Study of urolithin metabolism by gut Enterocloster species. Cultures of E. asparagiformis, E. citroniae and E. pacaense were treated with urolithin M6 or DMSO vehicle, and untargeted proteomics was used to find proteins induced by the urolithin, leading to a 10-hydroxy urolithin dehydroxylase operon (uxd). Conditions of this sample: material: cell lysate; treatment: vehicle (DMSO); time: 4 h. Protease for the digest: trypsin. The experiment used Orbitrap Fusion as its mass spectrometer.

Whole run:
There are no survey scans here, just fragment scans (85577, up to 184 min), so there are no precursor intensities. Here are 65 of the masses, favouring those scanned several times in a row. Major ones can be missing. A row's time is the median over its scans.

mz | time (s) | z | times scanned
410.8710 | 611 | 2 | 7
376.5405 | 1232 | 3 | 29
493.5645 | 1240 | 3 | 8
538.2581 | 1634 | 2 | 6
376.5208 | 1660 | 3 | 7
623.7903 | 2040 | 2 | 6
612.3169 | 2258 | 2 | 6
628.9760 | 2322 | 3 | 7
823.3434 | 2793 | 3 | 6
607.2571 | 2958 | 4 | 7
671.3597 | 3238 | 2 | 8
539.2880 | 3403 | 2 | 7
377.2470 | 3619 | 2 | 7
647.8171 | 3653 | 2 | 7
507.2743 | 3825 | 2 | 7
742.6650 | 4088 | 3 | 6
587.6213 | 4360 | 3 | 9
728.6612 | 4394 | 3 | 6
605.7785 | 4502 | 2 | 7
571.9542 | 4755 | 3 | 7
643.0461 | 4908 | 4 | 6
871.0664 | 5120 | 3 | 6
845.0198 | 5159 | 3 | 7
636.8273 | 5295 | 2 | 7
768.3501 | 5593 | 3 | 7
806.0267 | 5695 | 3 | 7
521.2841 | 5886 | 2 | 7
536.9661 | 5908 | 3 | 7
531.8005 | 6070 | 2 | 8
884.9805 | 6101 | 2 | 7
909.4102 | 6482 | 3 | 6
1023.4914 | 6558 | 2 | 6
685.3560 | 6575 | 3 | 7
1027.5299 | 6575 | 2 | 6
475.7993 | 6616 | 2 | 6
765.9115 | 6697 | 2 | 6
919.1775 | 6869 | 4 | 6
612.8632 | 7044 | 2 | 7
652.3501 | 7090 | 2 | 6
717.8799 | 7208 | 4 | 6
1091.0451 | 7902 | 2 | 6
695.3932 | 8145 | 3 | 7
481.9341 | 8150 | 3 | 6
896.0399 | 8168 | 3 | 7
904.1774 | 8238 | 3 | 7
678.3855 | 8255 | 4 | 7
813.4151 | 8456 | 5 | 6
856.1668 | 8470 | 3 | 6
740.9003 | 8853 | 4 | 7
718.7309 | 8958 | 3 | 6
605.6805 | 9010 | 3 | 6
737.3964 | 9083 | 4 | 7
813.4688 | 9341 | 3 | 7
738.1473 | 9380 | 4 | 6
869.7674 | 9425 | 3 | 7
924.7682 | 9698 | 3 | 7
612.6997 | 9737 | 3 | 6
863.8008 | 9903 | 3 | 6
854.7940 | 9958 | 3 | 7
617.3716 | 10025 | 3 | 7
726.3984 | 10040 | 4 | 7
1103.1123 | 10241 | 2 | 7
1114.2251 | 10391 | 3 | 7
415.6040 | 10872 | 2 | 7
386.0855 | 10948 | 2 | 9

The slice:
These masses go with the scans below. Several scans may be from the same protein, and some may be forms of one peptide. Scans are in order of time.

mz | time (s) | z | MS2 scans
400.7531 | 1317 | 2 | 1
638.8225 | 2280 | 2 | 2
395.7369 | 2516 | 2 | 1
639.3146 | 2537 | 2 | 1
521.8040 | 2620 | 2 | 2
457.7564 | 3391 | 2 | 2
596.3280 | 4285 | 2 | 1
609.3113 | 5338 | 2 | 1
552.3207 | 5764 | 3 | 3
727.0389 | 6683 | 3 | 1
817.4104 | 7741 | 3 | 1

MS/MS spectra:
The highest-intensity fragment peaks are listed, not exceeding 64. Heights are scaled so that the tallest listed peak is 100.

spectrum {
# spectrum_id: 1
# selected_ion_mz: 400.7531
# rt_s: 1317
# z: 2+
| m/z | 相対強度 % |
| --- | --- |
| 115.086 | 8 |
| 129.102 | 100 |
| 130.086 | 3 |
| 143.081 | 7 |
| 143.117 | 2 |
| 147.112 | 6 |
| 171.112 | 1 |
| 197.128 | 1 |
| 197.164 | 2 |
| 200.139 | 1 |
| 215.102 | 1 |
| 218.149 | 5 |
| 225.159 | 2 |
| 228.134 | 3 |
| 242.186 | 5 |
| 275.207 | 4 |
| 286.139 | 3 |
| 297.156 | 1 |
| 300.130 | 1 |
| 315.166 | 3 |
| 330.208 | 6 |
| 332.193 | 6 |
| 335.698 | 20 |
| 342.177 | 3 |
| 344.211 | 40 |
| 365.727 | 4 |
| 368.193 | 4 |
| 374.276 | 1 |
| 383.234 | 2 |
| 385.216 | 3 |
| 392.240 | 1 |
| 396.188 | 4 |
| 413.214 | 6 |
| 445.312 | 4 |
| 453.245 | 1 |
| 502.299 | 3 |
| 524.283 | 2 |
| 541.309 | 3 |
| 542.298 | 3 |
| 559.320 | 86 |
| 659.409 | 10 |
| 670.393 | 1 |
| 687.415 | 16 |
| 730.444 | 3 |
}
Possible sequences: {"IKGGLNAK": "99%"}
Annotation:
y1	147.11
y2	218.15
y3	332.19
y5	502.30
y6	559.32
y7	687.42
y7++	344.21
b2	242.19
y1-H2O	129.10
y1-NH3	130.09
y2-H2O	200.14
y3-NH3	315.17
y6-NH3	542.30
y7-NH3	670.39
y7-NH3++	335.70
b2-NH3	225.16
p-NH3++	392.24
int GL-CO	143.12
int GL	171.11
int LN	228.13
int GGLN	342.18
Likely also present: AAVDAVKK, 2+, precursor 401.25. Ions: b2 143.08, y2 275.21, y3 374.28, y4 445.31, y6 659.41, y7 730.44

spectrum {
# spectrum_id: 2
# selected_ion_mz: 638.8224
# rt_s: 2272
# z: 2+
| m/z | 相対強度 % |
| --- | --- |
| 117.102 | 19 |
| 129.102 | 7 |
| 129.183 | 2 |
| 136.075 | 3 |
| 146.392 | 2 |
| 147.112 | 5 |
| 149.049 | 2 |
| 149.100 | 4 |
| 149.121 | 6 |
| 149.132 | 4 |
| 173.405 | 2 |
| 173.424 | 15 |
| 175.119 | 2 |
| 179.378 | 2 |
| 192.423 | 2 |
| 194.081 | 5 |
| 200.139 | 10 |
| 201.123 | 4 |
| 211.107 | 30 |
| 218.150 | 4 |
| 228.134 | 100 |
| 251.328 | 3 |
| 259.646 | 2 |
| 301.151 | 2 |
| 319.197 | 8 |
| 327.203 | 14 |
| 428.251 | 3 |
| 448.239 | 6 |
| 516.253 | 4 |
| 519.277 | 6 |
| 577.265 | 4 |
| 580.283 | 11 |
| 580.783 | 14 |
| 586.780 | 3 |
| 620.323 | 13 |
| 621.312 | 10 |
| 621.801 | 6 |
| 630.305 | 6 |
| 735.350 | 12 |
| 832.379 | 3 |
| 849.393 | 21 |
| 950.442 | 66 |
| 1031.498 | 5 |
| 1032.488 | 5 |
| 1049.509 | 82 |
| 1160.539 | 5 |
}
Possible sequences: {"VQVTNDTAETAK": "99%"}
Annotation:
y1	147.11
y2	218.15
y3	319.20
y4	448.24
y5	519.28
y6	620.32
y7	735.35
y8	849.39
y9	950.44
y10	1049.51
b2	228.13
b3	327.20
b4	428.25
y1-H2O	129.10
y2-NH3	201.12
y10-H2O	1031.50
y10-NH3	1032.49
y10-H2O++	516.25
y11-NH3	1160.54
y11-H2O++	580.28
b2-NH3	211.11
a2	200.14
p-NH3++	630.31
y11-H2O++ isotope	580.78

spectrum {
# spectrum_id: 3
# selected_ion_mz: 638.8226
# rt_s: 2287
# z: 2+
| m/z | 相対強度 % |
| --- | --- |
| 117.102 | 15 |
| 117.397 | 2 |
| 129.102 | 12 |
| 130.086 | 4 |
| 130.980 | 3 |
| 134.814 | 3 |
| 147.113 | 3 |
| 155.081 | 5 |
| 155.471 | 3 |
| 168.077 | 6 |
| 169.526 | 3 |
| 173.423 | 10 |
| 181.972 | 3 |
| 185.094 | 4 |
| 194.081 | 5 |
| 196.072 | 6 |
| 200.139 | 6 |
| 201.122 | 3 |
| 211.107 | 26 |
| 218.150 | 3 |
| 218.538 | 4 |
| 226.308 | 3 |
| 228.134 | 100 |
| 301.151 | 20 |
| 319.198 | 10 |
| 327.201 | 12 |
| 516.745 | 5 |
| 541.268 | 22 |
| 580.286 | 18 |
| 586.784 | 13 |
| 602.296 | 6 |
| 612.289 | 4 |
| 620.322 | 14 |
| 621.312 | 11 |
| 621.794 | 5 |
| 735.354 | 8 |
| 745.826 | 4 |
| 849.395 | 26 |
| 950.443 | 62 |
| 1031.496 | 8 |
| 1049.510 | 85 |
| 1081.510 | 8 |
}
The same precursor as scan 2 and at about the same time. Shared peaks include scan 2's y1, y2, y3, y6, y7, y8, y9 and y10.
Possible sequences: {"VQVTNDTAETAK": "99%"}
Annotation:
y1	147.11
y2	218.15
y3	319.20
y6	620.32
y7	735.35
y8	849.40
y9	950.44
y10	1049.51
b2	228.13
b3	327.20
y1-H2O	129.10
y1-NH3	130.09
y2-NH3	201.12
y10-H2O	1031.50
y10-NH3++	516.75
y11-H2O++	580.29
b2-NH3	211.11
a2	200.14

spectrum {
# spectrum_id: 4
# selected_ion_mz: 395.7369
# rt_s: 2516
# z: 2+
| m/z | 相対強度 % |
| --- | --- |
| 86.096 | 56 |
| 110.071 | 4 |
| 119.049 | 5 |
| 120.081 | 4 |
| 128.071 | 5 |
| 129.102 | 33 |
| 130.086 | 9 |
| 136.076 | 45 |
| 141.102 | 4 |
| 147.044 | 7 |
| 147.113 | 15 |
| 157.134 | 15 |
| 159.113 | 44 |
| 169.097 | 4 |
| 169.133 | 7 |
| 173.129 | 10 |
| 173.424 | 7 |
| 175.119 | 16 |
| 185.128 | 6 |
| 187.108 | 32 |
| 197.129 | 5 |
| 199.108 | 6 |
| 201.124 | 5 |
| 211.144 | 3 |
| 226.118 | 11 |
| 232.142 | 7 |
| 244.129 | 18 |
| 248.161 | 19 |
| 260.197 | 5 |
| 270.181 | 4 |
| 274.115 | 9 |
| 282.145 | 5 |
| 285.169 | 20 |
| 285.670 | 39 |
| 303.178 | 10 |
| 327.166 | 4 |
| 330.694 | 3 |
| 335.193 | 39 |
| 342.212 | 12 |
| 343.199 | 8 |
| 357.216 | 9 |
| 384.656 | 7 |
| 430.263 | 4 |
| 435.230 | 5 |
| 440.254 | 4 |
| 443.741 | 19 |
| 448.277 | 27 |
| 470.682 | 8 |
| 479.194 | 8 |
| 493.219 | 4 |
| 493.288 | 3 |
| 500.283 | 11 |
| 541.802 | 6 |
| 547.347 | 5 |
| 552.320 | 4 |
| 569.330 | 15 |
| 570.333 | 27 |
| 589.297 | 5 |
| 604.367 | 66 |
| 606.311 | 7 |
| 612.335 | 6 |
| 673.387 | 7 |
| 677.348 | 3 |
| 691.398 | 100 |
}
Possible sequences: {"VSGVLSTK": "99%"}
Annotation:
y1	147.11
y2	248.16
y3	335.19
y4	448.28
y5	547.35
y6	604.37
y7	691.40
b2	187.11
b3	244.13
b4	343.20
y1-H2O	129.10
y1-NH3	130.09
y4-H2O	430.26
y7-H2O	673.39
b2-H2O	169.10
b3-H2O	226.12
a2	159.11
int LS-CO	173.13
int LS	201.12
int GVL	270.18
int SGVL	357.22
imm. L/I	86.10

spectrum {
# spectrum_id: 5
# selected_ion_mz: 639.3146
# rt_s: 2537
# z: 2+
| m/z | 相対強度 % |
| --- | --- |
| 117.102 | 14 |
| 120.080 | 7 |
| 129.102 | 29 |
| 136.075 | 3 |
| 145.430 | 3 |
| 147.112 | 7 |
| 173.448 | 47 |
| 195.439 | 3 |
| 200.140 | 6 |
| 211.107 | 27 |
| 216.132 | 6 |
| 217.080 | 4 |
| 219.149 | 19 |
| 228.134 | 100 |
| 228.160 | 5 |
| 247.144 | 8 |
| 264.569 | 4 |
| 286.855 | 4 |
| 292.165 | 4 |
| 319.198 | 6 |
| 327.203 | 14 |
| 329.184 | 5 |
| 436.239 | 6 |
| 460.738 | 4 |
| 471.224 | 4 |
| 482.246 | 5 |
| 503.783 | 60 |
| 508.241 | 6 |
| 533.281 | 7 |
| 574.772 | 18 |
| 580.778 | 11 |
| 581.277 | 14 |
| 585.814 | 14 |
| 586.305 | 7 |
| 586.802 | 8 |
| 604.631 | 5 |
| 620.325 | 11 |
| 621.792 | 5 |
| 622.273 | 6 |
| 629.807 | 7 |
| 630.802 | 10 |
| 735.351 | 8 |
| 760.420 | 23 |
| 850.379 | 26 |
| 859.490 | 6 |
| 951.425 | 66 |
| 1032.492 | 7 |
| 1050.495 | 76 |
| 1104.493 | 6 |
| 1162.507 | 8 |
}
Relative to scan 3, this peptide measures about 0.98 Da heavier. Shared peaks include that scan's b2, b3, y1, y3, y6 and y7. Shifted by that mass: scan 3's y8 to 850.38, y9 to 951.43, y10 to 1050.50.
Possible sequences: {"VQVTN(+0.98)DTAETAK": "99%"}
Annotation:
y1	147.11
y3	319.20
y6	620.33
y7	735.35
y8	850.38
y9	951.43
y10	1050.50
b2	228.13
b3	327.20
y1-H2O	129.10
y10-H2O	1032.49
y11-H2O++	580.78
b2-NH3	211.11
a2	200.14
p-NH3++	630.80
int TN(+0.98)	217.08
int QVT	329.18
y11-H2O++ isotope	581.28

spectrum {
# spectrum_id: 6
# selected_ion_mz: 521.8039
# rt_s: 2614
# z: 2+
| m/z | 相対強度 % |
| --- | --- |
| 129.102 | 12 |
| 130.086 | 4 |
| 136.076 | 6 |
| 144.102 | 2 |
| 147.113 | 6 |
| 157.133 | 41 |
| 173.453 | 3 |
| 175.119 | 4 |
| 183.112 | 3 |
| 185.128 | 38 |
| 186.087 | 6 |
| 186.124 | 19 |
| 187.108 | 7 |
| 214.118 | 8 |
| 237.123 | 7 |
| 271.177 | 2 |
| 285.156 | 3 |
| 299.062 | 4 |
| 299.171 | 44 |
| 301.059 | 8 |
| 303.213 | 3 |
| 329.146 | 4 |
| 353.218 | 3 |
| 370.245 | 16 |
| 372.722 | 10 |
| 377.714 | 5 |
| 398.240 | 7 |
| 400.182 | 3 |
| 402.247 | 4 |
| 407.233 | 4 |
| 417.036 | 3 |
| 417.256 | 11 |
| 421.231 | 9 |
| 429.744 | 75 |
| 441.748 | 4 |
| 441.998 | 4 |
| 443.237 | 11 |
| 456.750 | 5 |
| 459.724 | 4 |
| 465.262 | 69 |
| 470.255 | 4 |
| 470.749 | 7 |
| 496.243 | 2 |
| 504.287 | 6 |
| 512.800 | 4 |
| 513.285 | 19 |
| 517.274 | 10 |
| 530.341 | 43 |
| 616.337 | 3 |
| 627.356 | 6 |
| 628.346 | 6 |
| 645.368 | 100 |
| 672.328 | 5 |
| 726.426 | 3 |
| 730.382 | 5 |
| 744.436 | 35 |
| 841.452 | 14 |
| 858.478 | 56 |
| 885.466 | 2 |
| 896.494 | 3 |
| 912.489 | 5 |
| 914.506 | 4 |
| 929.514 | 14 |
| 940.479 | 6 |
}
Possible sequences: {"LANVDLNRK": "99%"}
Annotation:
y1	147.11
y2	303.21
y3	417.26
y4	530.34
y5	645.37
y6	744.44
y6++	372.72
y7	858.48
y7++	429.74
y8	929.51
y8++	465.26
b2	185.13
b3	299.17
b4	398.24
b8	896.49
y1-H2O	129.10
y1-NH3	130.09
y5-H2O	627.36
y5-NH3	628.35
y6-H2O	726.43
y7-NH3	841.45
y7-NH3++	421.23
y8-NH3	912.49
y8-NH3++	456.75
b5-NH3	496.24
a2	157.13
a3	271.18
a4	370.25
p-H2O++	512.80
p-NH3++	513.29
int AN	186.09
int NV-CO	186.12
int NV	214.12
int ANV	285.16
int NVD	329.15
int ANVD	400.18

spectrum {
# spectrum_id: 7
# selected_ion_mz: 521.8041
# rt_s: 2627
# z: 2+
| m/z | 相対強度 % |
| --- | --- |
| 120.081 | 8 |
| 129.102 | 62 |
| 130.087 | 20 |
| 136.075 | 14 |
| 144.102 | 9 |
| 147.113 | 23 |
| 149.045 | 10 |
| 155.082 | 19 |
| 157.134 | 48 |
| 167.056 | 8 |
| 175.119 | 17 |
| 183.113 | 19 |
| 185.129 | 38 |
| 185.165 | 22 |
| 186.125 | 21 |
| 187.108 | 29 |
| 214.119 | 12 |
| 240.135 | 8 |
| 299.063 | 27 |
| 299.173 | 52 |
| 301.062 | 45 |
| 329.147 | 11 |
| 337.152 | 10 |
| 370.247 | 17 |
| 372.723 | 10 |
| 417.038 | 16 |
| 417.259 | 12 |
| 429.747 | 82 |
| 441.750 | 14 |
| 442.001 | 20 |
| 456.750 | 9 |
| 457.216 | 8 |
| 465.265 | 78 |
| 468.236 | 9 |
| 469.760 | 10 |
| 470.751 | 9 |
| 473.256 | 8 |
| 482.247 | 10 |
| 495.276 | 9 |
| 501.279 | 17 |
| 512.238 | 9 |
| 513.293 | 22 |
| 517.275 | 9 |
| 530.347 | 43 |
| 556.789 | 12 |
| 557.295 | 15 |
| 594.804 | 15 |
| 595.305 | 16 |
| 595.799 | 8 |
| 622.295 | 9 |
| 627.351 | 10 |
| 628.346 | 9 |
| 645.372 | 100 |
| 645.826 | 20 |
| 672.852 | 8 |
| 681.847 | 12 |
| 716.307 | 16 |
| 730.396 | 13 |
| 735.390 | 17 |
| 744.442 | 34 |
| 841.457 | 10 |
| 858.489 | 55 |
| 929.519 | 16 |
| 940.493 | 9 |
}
Same precursor as scan 6 and at about the same time. The peaks in common include scan 6's y4, y5, y6, y6++, y7, y7++, y8 and y8++.
Possible sequences: {"LANVDLNRK": "99%"}
Annotation:
y1	147.11
y3	417.26
y4	530.35
y5	645.37
y6	744.44
y6++	372.72
y7	858.49
y7++	429.75
y8	929.52
y8++	465.27
b2	185.13
b3	299.17
y1-H2O	129.10
y1-NH3	130.09
y5-NH3	628.35
y7-NH3	841.46
y8-NH3++	456.75
a2	157.13
p-NH3++	513.29
int NV-CO	186.13
int NV	214.12
int NVD	329.15

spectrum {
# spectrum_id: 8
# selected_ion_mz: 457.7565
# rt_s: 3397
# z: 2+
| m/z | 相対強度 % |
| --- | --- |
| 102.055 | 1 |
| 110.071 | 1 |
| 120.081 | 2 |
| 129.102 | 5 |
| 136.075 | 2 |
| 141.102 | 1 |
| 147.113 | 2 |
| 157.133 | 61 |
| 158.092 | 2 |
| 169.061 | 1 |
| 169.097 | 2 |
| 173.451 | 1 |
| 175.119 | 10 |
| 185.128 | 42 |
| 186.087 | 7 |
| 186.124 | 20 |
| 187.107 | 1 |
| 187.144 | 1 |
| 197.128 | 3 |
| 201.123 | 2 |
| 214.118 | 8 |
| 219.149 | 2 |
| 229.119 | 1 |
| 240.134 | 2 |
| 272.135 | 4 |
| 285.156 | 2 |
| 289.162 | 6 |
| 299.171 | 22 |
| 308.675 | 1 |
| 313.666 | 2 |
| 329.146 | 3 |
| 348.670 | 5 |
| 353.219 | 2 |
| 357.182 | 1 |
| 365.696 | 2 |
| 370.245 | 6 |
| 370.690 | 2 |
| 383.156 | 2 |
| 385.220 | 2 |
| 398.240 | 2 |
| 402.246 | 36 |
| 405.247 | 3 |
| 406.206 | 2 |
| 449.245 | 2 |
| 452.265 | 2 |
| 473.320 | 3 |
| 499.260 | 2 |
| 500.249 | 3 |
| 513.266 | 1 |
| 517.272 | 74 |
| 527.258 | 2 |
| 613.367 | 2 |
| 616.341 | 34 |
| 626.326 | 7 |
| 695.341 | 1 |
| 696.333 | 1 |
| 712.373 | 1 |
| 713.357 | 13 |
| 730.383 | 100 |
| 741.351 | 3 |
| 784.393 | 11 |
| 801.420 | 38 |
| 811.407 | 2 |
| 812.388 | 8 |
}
Relative to scan 6, this peptide measures about 128.09 Da lighter. Shared peaks include scan 6's b2, b3 and b4. Moved by the same mass: scan 6's y2 to 175.12 (y1 here), y3 to 289.16 (y2 here), y4 to 402.25 (y3 here), y5 to 517.27 (y4 here), y6 to 616.34 (y5 here).
Possible sequences: {"LANVDLNR": "99%"}
Annotation:
y1	175.12
y2	289.16
y3	402.25
y4	517.27
y5	616.34
y5++	308.68
y6	730.38
y6++	365.70
y7	801.42
b2	185.13
b3	299.17
b4	398.24
b5	513.27
y1-NH3	158.09
y2-NH3	272.14
y3-NH3	385.22
y4-H2O	499.26
y4-NH3	500.25
y6-H2O	712.37
y6-NH3	713.36
y6-NH3++	357.18
y7-NH3	784.39
a2	157.13
a4	370.25
p-NH3++	449.25
int AN	186.09
int NV-CO	186.12
int DL-CO	201.12
int NV	214.12
int DL	229.12
int ANV	285.16
int NVD	329.15

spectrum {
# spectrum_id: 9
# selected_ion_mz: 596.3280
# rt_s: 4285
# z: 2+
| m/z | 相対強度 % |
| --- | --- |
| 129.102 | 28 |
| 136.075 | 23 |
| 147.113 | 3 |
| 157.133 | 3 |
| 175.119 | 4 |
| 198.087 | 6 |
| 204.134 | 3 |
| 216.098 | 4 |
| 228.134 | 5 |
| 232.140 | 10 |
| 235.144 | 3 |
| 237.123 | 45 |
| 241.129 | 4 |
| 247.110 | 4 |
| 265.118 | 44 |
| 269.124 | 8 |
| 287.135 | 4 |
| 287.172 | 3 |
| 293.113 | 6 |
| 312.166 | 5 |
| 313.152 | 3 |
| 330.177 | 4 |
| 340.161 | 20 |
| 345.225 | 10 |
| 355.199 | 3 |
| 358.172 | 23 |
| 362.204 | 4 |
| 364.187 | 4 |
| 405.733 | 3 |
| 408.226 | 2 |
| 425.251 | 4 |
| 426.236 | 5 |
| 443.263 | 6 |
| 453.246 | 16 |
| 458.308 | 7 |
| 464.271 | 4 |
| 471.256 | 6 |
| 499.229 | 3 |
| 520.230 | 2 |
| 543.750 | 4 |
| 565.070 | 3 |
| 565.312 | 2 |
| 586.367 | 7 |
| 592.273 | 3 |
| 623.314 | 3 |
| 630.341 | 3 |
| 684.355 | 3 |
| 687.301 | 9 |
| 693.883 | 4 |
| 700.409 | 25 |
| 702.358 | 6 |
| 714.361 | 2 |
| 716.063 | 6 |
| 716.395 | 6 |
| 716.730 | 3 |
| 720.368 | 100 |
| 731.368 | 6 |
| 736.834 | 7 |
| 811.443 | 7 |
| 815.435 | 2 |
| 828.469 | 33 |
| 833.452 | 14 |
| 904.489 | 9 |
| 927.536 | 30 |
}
Possible sequences: {"TYVQNQILGR": "99%"}
Annotation:
y1	175.12
y2	232.14
y3	345.23
y4	458.31
y5	586.37
y6	700.41
y7	828.47
y8	927.54
y8++	464.27
b2	265.12
b3	364.19
y7-NH3	811.44
b2-H2O	247.11
a2	237.12
int VQ	228.13
imm. Y	136.08
Likely also present: GGTAAIPGGFGTGK, 2+, precursor 595.81. Ions: y1 147.11, y2 204.13, b3 216.10, b4 287.14, b5 358.17, y4 362.20, b6 471.26, y7 623.31, y8 720.37, y9 833.45, y10 904.49

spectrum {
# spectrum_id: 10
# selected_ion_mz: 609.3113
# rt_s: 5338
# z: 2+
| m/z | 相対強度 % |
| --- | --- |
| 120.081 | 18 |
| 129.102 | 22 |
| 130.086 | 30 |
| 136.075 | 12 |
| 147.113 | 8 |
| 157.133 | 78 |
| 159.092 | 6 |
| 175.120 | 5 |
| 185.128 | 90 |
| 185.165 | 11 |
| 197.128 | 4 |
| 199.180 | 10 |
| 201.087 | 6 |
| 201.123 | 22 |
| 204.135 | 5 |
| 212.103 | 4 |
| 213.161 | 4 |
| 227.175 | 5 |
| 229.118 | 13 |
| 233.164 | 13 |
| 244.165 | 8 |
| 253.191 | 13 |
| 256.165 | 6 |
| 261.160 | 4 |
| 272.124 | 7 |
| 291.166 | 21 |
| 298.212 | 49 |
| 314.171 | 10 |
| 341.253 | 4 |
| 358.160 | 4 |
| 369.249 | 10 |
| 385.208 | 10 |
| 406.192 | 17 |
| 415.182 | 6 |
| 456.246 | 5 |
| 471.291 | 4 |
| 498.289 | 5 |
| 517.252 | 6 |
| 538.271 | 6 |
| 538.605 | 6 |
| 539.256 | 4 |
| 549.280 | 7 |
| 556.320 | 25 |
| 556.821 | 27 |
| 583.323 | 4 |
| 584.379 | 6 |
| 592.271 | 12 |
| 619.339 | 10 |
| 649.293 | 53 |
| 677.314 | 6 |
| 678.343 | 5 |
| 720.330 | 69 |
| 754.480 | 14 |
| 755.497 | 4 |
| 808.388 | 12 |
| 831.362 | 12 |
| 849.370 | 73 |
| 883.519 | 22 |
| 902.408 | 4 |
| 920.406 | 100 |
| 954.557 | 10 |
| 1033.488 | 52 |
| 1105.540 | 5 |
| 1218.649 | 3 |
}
Possible sequences: {"ALLAEAGWDSGK": "99%"}
Annotation:
y1	147.11
y2	204.14
y3	291.17
y4	406.19
y5	592.27
y6	649.29
y7	720.33
y8	849.37
y9	920.41
y10	1033.49
y10++	517.25
b2	185.13
b3	298.21
b4	369.25
b5	498.29
y1-H2O	129.10
y1-NH3	130.09
y8-H2O	831.36
a2	157.13
a4	341.25
int LL-CO	199.18
int AE	201.09
int LL	227.18
int AEA	272.12
int LAE	314.17
int LAEA	385.21
imm. W	159.09

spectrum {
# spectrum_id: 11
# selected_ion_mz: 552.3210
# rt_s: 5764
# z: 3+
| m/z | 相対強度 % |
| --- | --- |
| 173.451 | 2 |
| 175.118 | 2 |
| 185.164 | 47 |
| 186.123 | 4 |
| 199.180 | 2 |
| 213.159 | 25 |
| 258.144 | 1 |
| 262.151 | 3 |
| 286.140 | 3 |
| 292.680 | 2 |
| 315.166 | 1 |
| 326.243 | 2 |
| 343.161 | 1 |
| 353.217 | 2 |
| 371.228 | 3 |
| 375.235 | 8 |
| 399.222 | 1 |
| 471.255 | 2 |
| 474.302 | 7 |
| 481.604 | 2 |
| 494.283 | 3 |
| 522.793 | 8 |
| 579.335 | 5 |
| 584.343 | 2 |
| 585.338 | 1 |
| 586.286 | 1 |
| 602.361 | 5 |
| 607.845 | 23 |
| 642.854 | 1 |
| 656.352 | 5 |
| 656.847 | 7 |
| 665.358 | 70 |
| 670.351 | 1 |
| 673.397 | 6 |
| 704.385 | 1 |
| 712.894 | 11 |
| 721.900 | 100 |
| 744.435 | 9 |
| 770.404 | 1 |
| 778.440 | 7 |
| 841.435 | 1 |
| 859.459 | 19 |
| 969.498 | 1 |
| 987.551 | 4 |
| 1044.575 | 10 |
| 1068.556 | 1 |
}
Possible sequences: no reliable match

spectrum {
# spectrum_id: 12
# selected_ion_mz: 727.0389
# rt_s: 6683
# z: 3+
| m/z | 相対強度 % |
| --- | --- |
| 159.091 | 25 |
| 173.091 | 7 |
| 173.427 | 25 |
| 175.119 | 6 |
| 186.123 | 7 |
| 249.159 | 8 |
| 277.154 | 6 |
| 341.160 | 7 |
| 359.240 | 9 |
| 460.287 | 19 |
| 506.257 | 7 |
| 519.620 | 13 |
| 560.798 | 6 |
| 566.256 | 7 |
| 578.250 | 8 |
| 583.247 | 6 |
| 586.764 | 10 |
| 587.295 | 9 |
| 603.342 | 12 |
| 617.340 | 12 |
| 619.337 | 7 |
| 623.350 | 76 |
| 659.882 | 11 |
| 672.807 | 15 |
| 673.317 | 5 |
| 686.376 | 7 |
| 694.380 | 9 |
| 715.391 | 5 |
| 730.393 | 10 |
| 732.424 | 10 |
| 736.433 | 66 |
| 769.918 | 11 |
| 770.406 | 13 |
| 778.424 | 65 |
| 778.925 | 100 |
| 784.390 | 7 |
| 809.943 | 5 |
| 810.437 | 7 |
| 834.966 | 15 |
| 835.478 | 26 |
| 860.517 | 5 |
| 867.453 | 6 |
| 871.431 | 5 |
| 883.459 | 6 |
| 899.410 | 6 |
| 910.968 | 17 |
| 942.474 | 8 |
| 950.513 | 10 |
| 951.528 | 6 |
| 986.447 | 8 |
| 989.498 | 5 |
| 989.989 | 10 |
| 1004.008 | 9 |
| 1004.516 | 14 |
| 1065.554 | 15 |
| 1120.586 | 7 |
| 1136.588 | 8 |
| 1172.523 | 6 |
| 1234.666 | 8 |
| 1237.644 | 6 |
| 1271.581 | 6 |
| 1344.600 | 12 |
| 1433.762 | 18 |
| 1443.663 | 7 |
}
Possible sequences: {"ATWSDGKPVTADDVIYTALR": "99%"}
Annotation:
y1	175.12
y3	359.24
y4	460.29
y5	623.35
y6	736.43
y8	950.51
y9	1065.55
y10	1136.59
y11	1237.64
y13	1433.76
y15++	809.94
y16++	867.45
y17++	910.97
y18++	1004.01
b2	173.09
b9	942.47
b13	1344.60
b13++	672.81
b14	1443.66
b3-H2O	341.16
imm. W	159.09
y18++ isotope	1004.52

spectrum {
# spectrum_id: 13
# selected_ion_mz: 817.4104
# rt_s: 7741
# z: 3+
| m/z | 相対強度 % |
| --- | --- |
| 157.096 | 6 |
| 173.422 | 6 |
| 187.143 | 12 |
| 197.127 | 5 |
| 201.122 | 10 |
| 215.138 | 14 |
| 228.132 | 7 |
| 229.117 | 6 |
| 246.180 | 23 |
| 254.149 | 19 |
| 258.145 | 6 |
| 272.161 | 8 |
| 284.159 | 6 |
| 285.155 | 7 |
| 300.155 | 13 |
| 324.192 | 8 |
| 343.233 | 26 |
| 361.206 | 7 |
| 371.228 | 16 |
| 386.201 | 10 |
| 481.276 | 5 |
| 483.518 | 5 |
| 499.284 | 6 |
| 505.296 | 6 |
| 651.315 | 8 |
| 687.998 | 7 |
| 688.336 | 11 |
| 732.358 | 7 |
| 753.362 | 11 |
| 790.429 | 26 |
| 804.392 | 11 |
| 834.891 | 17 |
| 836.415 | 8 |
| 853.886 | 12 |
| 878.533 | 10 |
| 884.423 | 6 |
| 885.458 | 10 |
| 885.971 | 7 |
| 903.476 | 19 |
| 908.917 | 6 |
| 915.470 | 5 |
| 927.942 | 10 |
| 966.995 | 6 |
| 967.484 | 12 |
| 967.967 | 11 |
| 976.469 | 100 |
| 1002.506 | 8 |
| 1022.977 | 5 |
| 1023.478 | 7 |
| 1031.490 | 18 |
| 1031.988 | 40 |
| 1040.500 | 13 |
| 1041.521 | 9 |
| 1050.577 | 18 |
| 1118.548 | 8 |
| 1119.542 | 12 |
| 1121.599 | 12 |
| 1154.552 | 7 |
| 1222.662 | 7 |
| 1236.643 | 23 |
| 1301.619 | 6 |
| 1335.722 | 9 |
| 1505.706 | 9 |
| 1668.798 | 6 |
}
Possible sequences: {"LTGVQPSVYGFFNHVEQWDVK": "99%"}
Annotation:
y2	246.18
y3	361.21
y6	804.39
y8	1040.50
y9	1154.55
y10	1301.62
y10++	651.32
y12	1505.71
y12++	753.36
y13	1668.80
y13++	834.89
y14++	884.42
y15++	927.94
y16++	976.47
y19++	1118.55
b2	215.14
b3	272.16
b4	371.23
b5	499.28
b10	1002.51
y7-H2O	885.46
y8-NH3	1023.48
y16-NH3++	967.97
y17-H2O++	1031.49
y17-NH3++	1031.99
b2-H2O	197.13
b3-H2O	254.15
b5-H2O	481.28
a2	187.14
a4	343.23
int GV	157.10
int VE-CO	201.12
int VQ	228.13
int VE	229.12
int TGV	258.15
int PSV	284.16
int GVQ	285.16
int TGVQ	386.20

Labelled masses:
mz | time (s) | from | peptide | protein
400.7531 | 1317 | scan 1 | IKGGLNAK | rplT
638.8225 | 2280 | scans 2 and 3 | VQVTNDTAETAK | ABC transporter, substrate-binding protein, family 5 (C0DAD3)
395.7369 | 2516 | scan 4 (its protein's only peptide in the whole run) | VSGVLSTK | hisB (rests on one peptide)
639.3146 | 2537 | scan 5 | VQVTN(+0.98)DTAETAK | ABC transporter, substrate-binding protein, family 5 (C0DAD3)
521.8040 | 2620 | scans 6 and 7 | LANVDLNRK | rplT
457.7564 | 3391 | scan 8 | LANVDLNR | rplT
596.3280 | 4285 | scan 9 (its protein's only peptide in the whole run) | TYVQNQILGR | DHHA1 domain protein (C0D3R0) (rests on one peptide)
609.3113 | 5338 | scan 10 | ALLAEAGWDSGK | ABC transporter, substrate-binding protein, family 5 (C0DAD3)
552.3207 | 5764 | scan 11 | unlabelled | -
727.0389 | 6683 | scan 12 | ATWSDGKPVTADDVIYTALR | ABC transporter, substrate-binding protein, family 5 (C0DAD3)
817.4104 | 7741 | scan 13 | LTGVQPSVYGFFNHVEQWDVK | ABC transporter, substrate-binding protein, family 5 (C0DAD3)

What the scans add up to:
- Scans 1, 6, 7 and 8: 3 peptides of Large ribosomal subunit protein bL20 (rplT, C0D2Q3, [Clostridium] asparagiforme). These scans cover residues 4-11 and 85-93 of its 118 residues.
- Scans 2, 3, 5, 10, 12 and 13: 4 peptides of ABC transporter, substrate-binding protein, family 5 (CLOSTASPAR_06236, C0DAD3, [Clostridium] asparagiforme). These scans cover residues 38-57, 302-313, 406-417 and 448-468 of its 468 residues.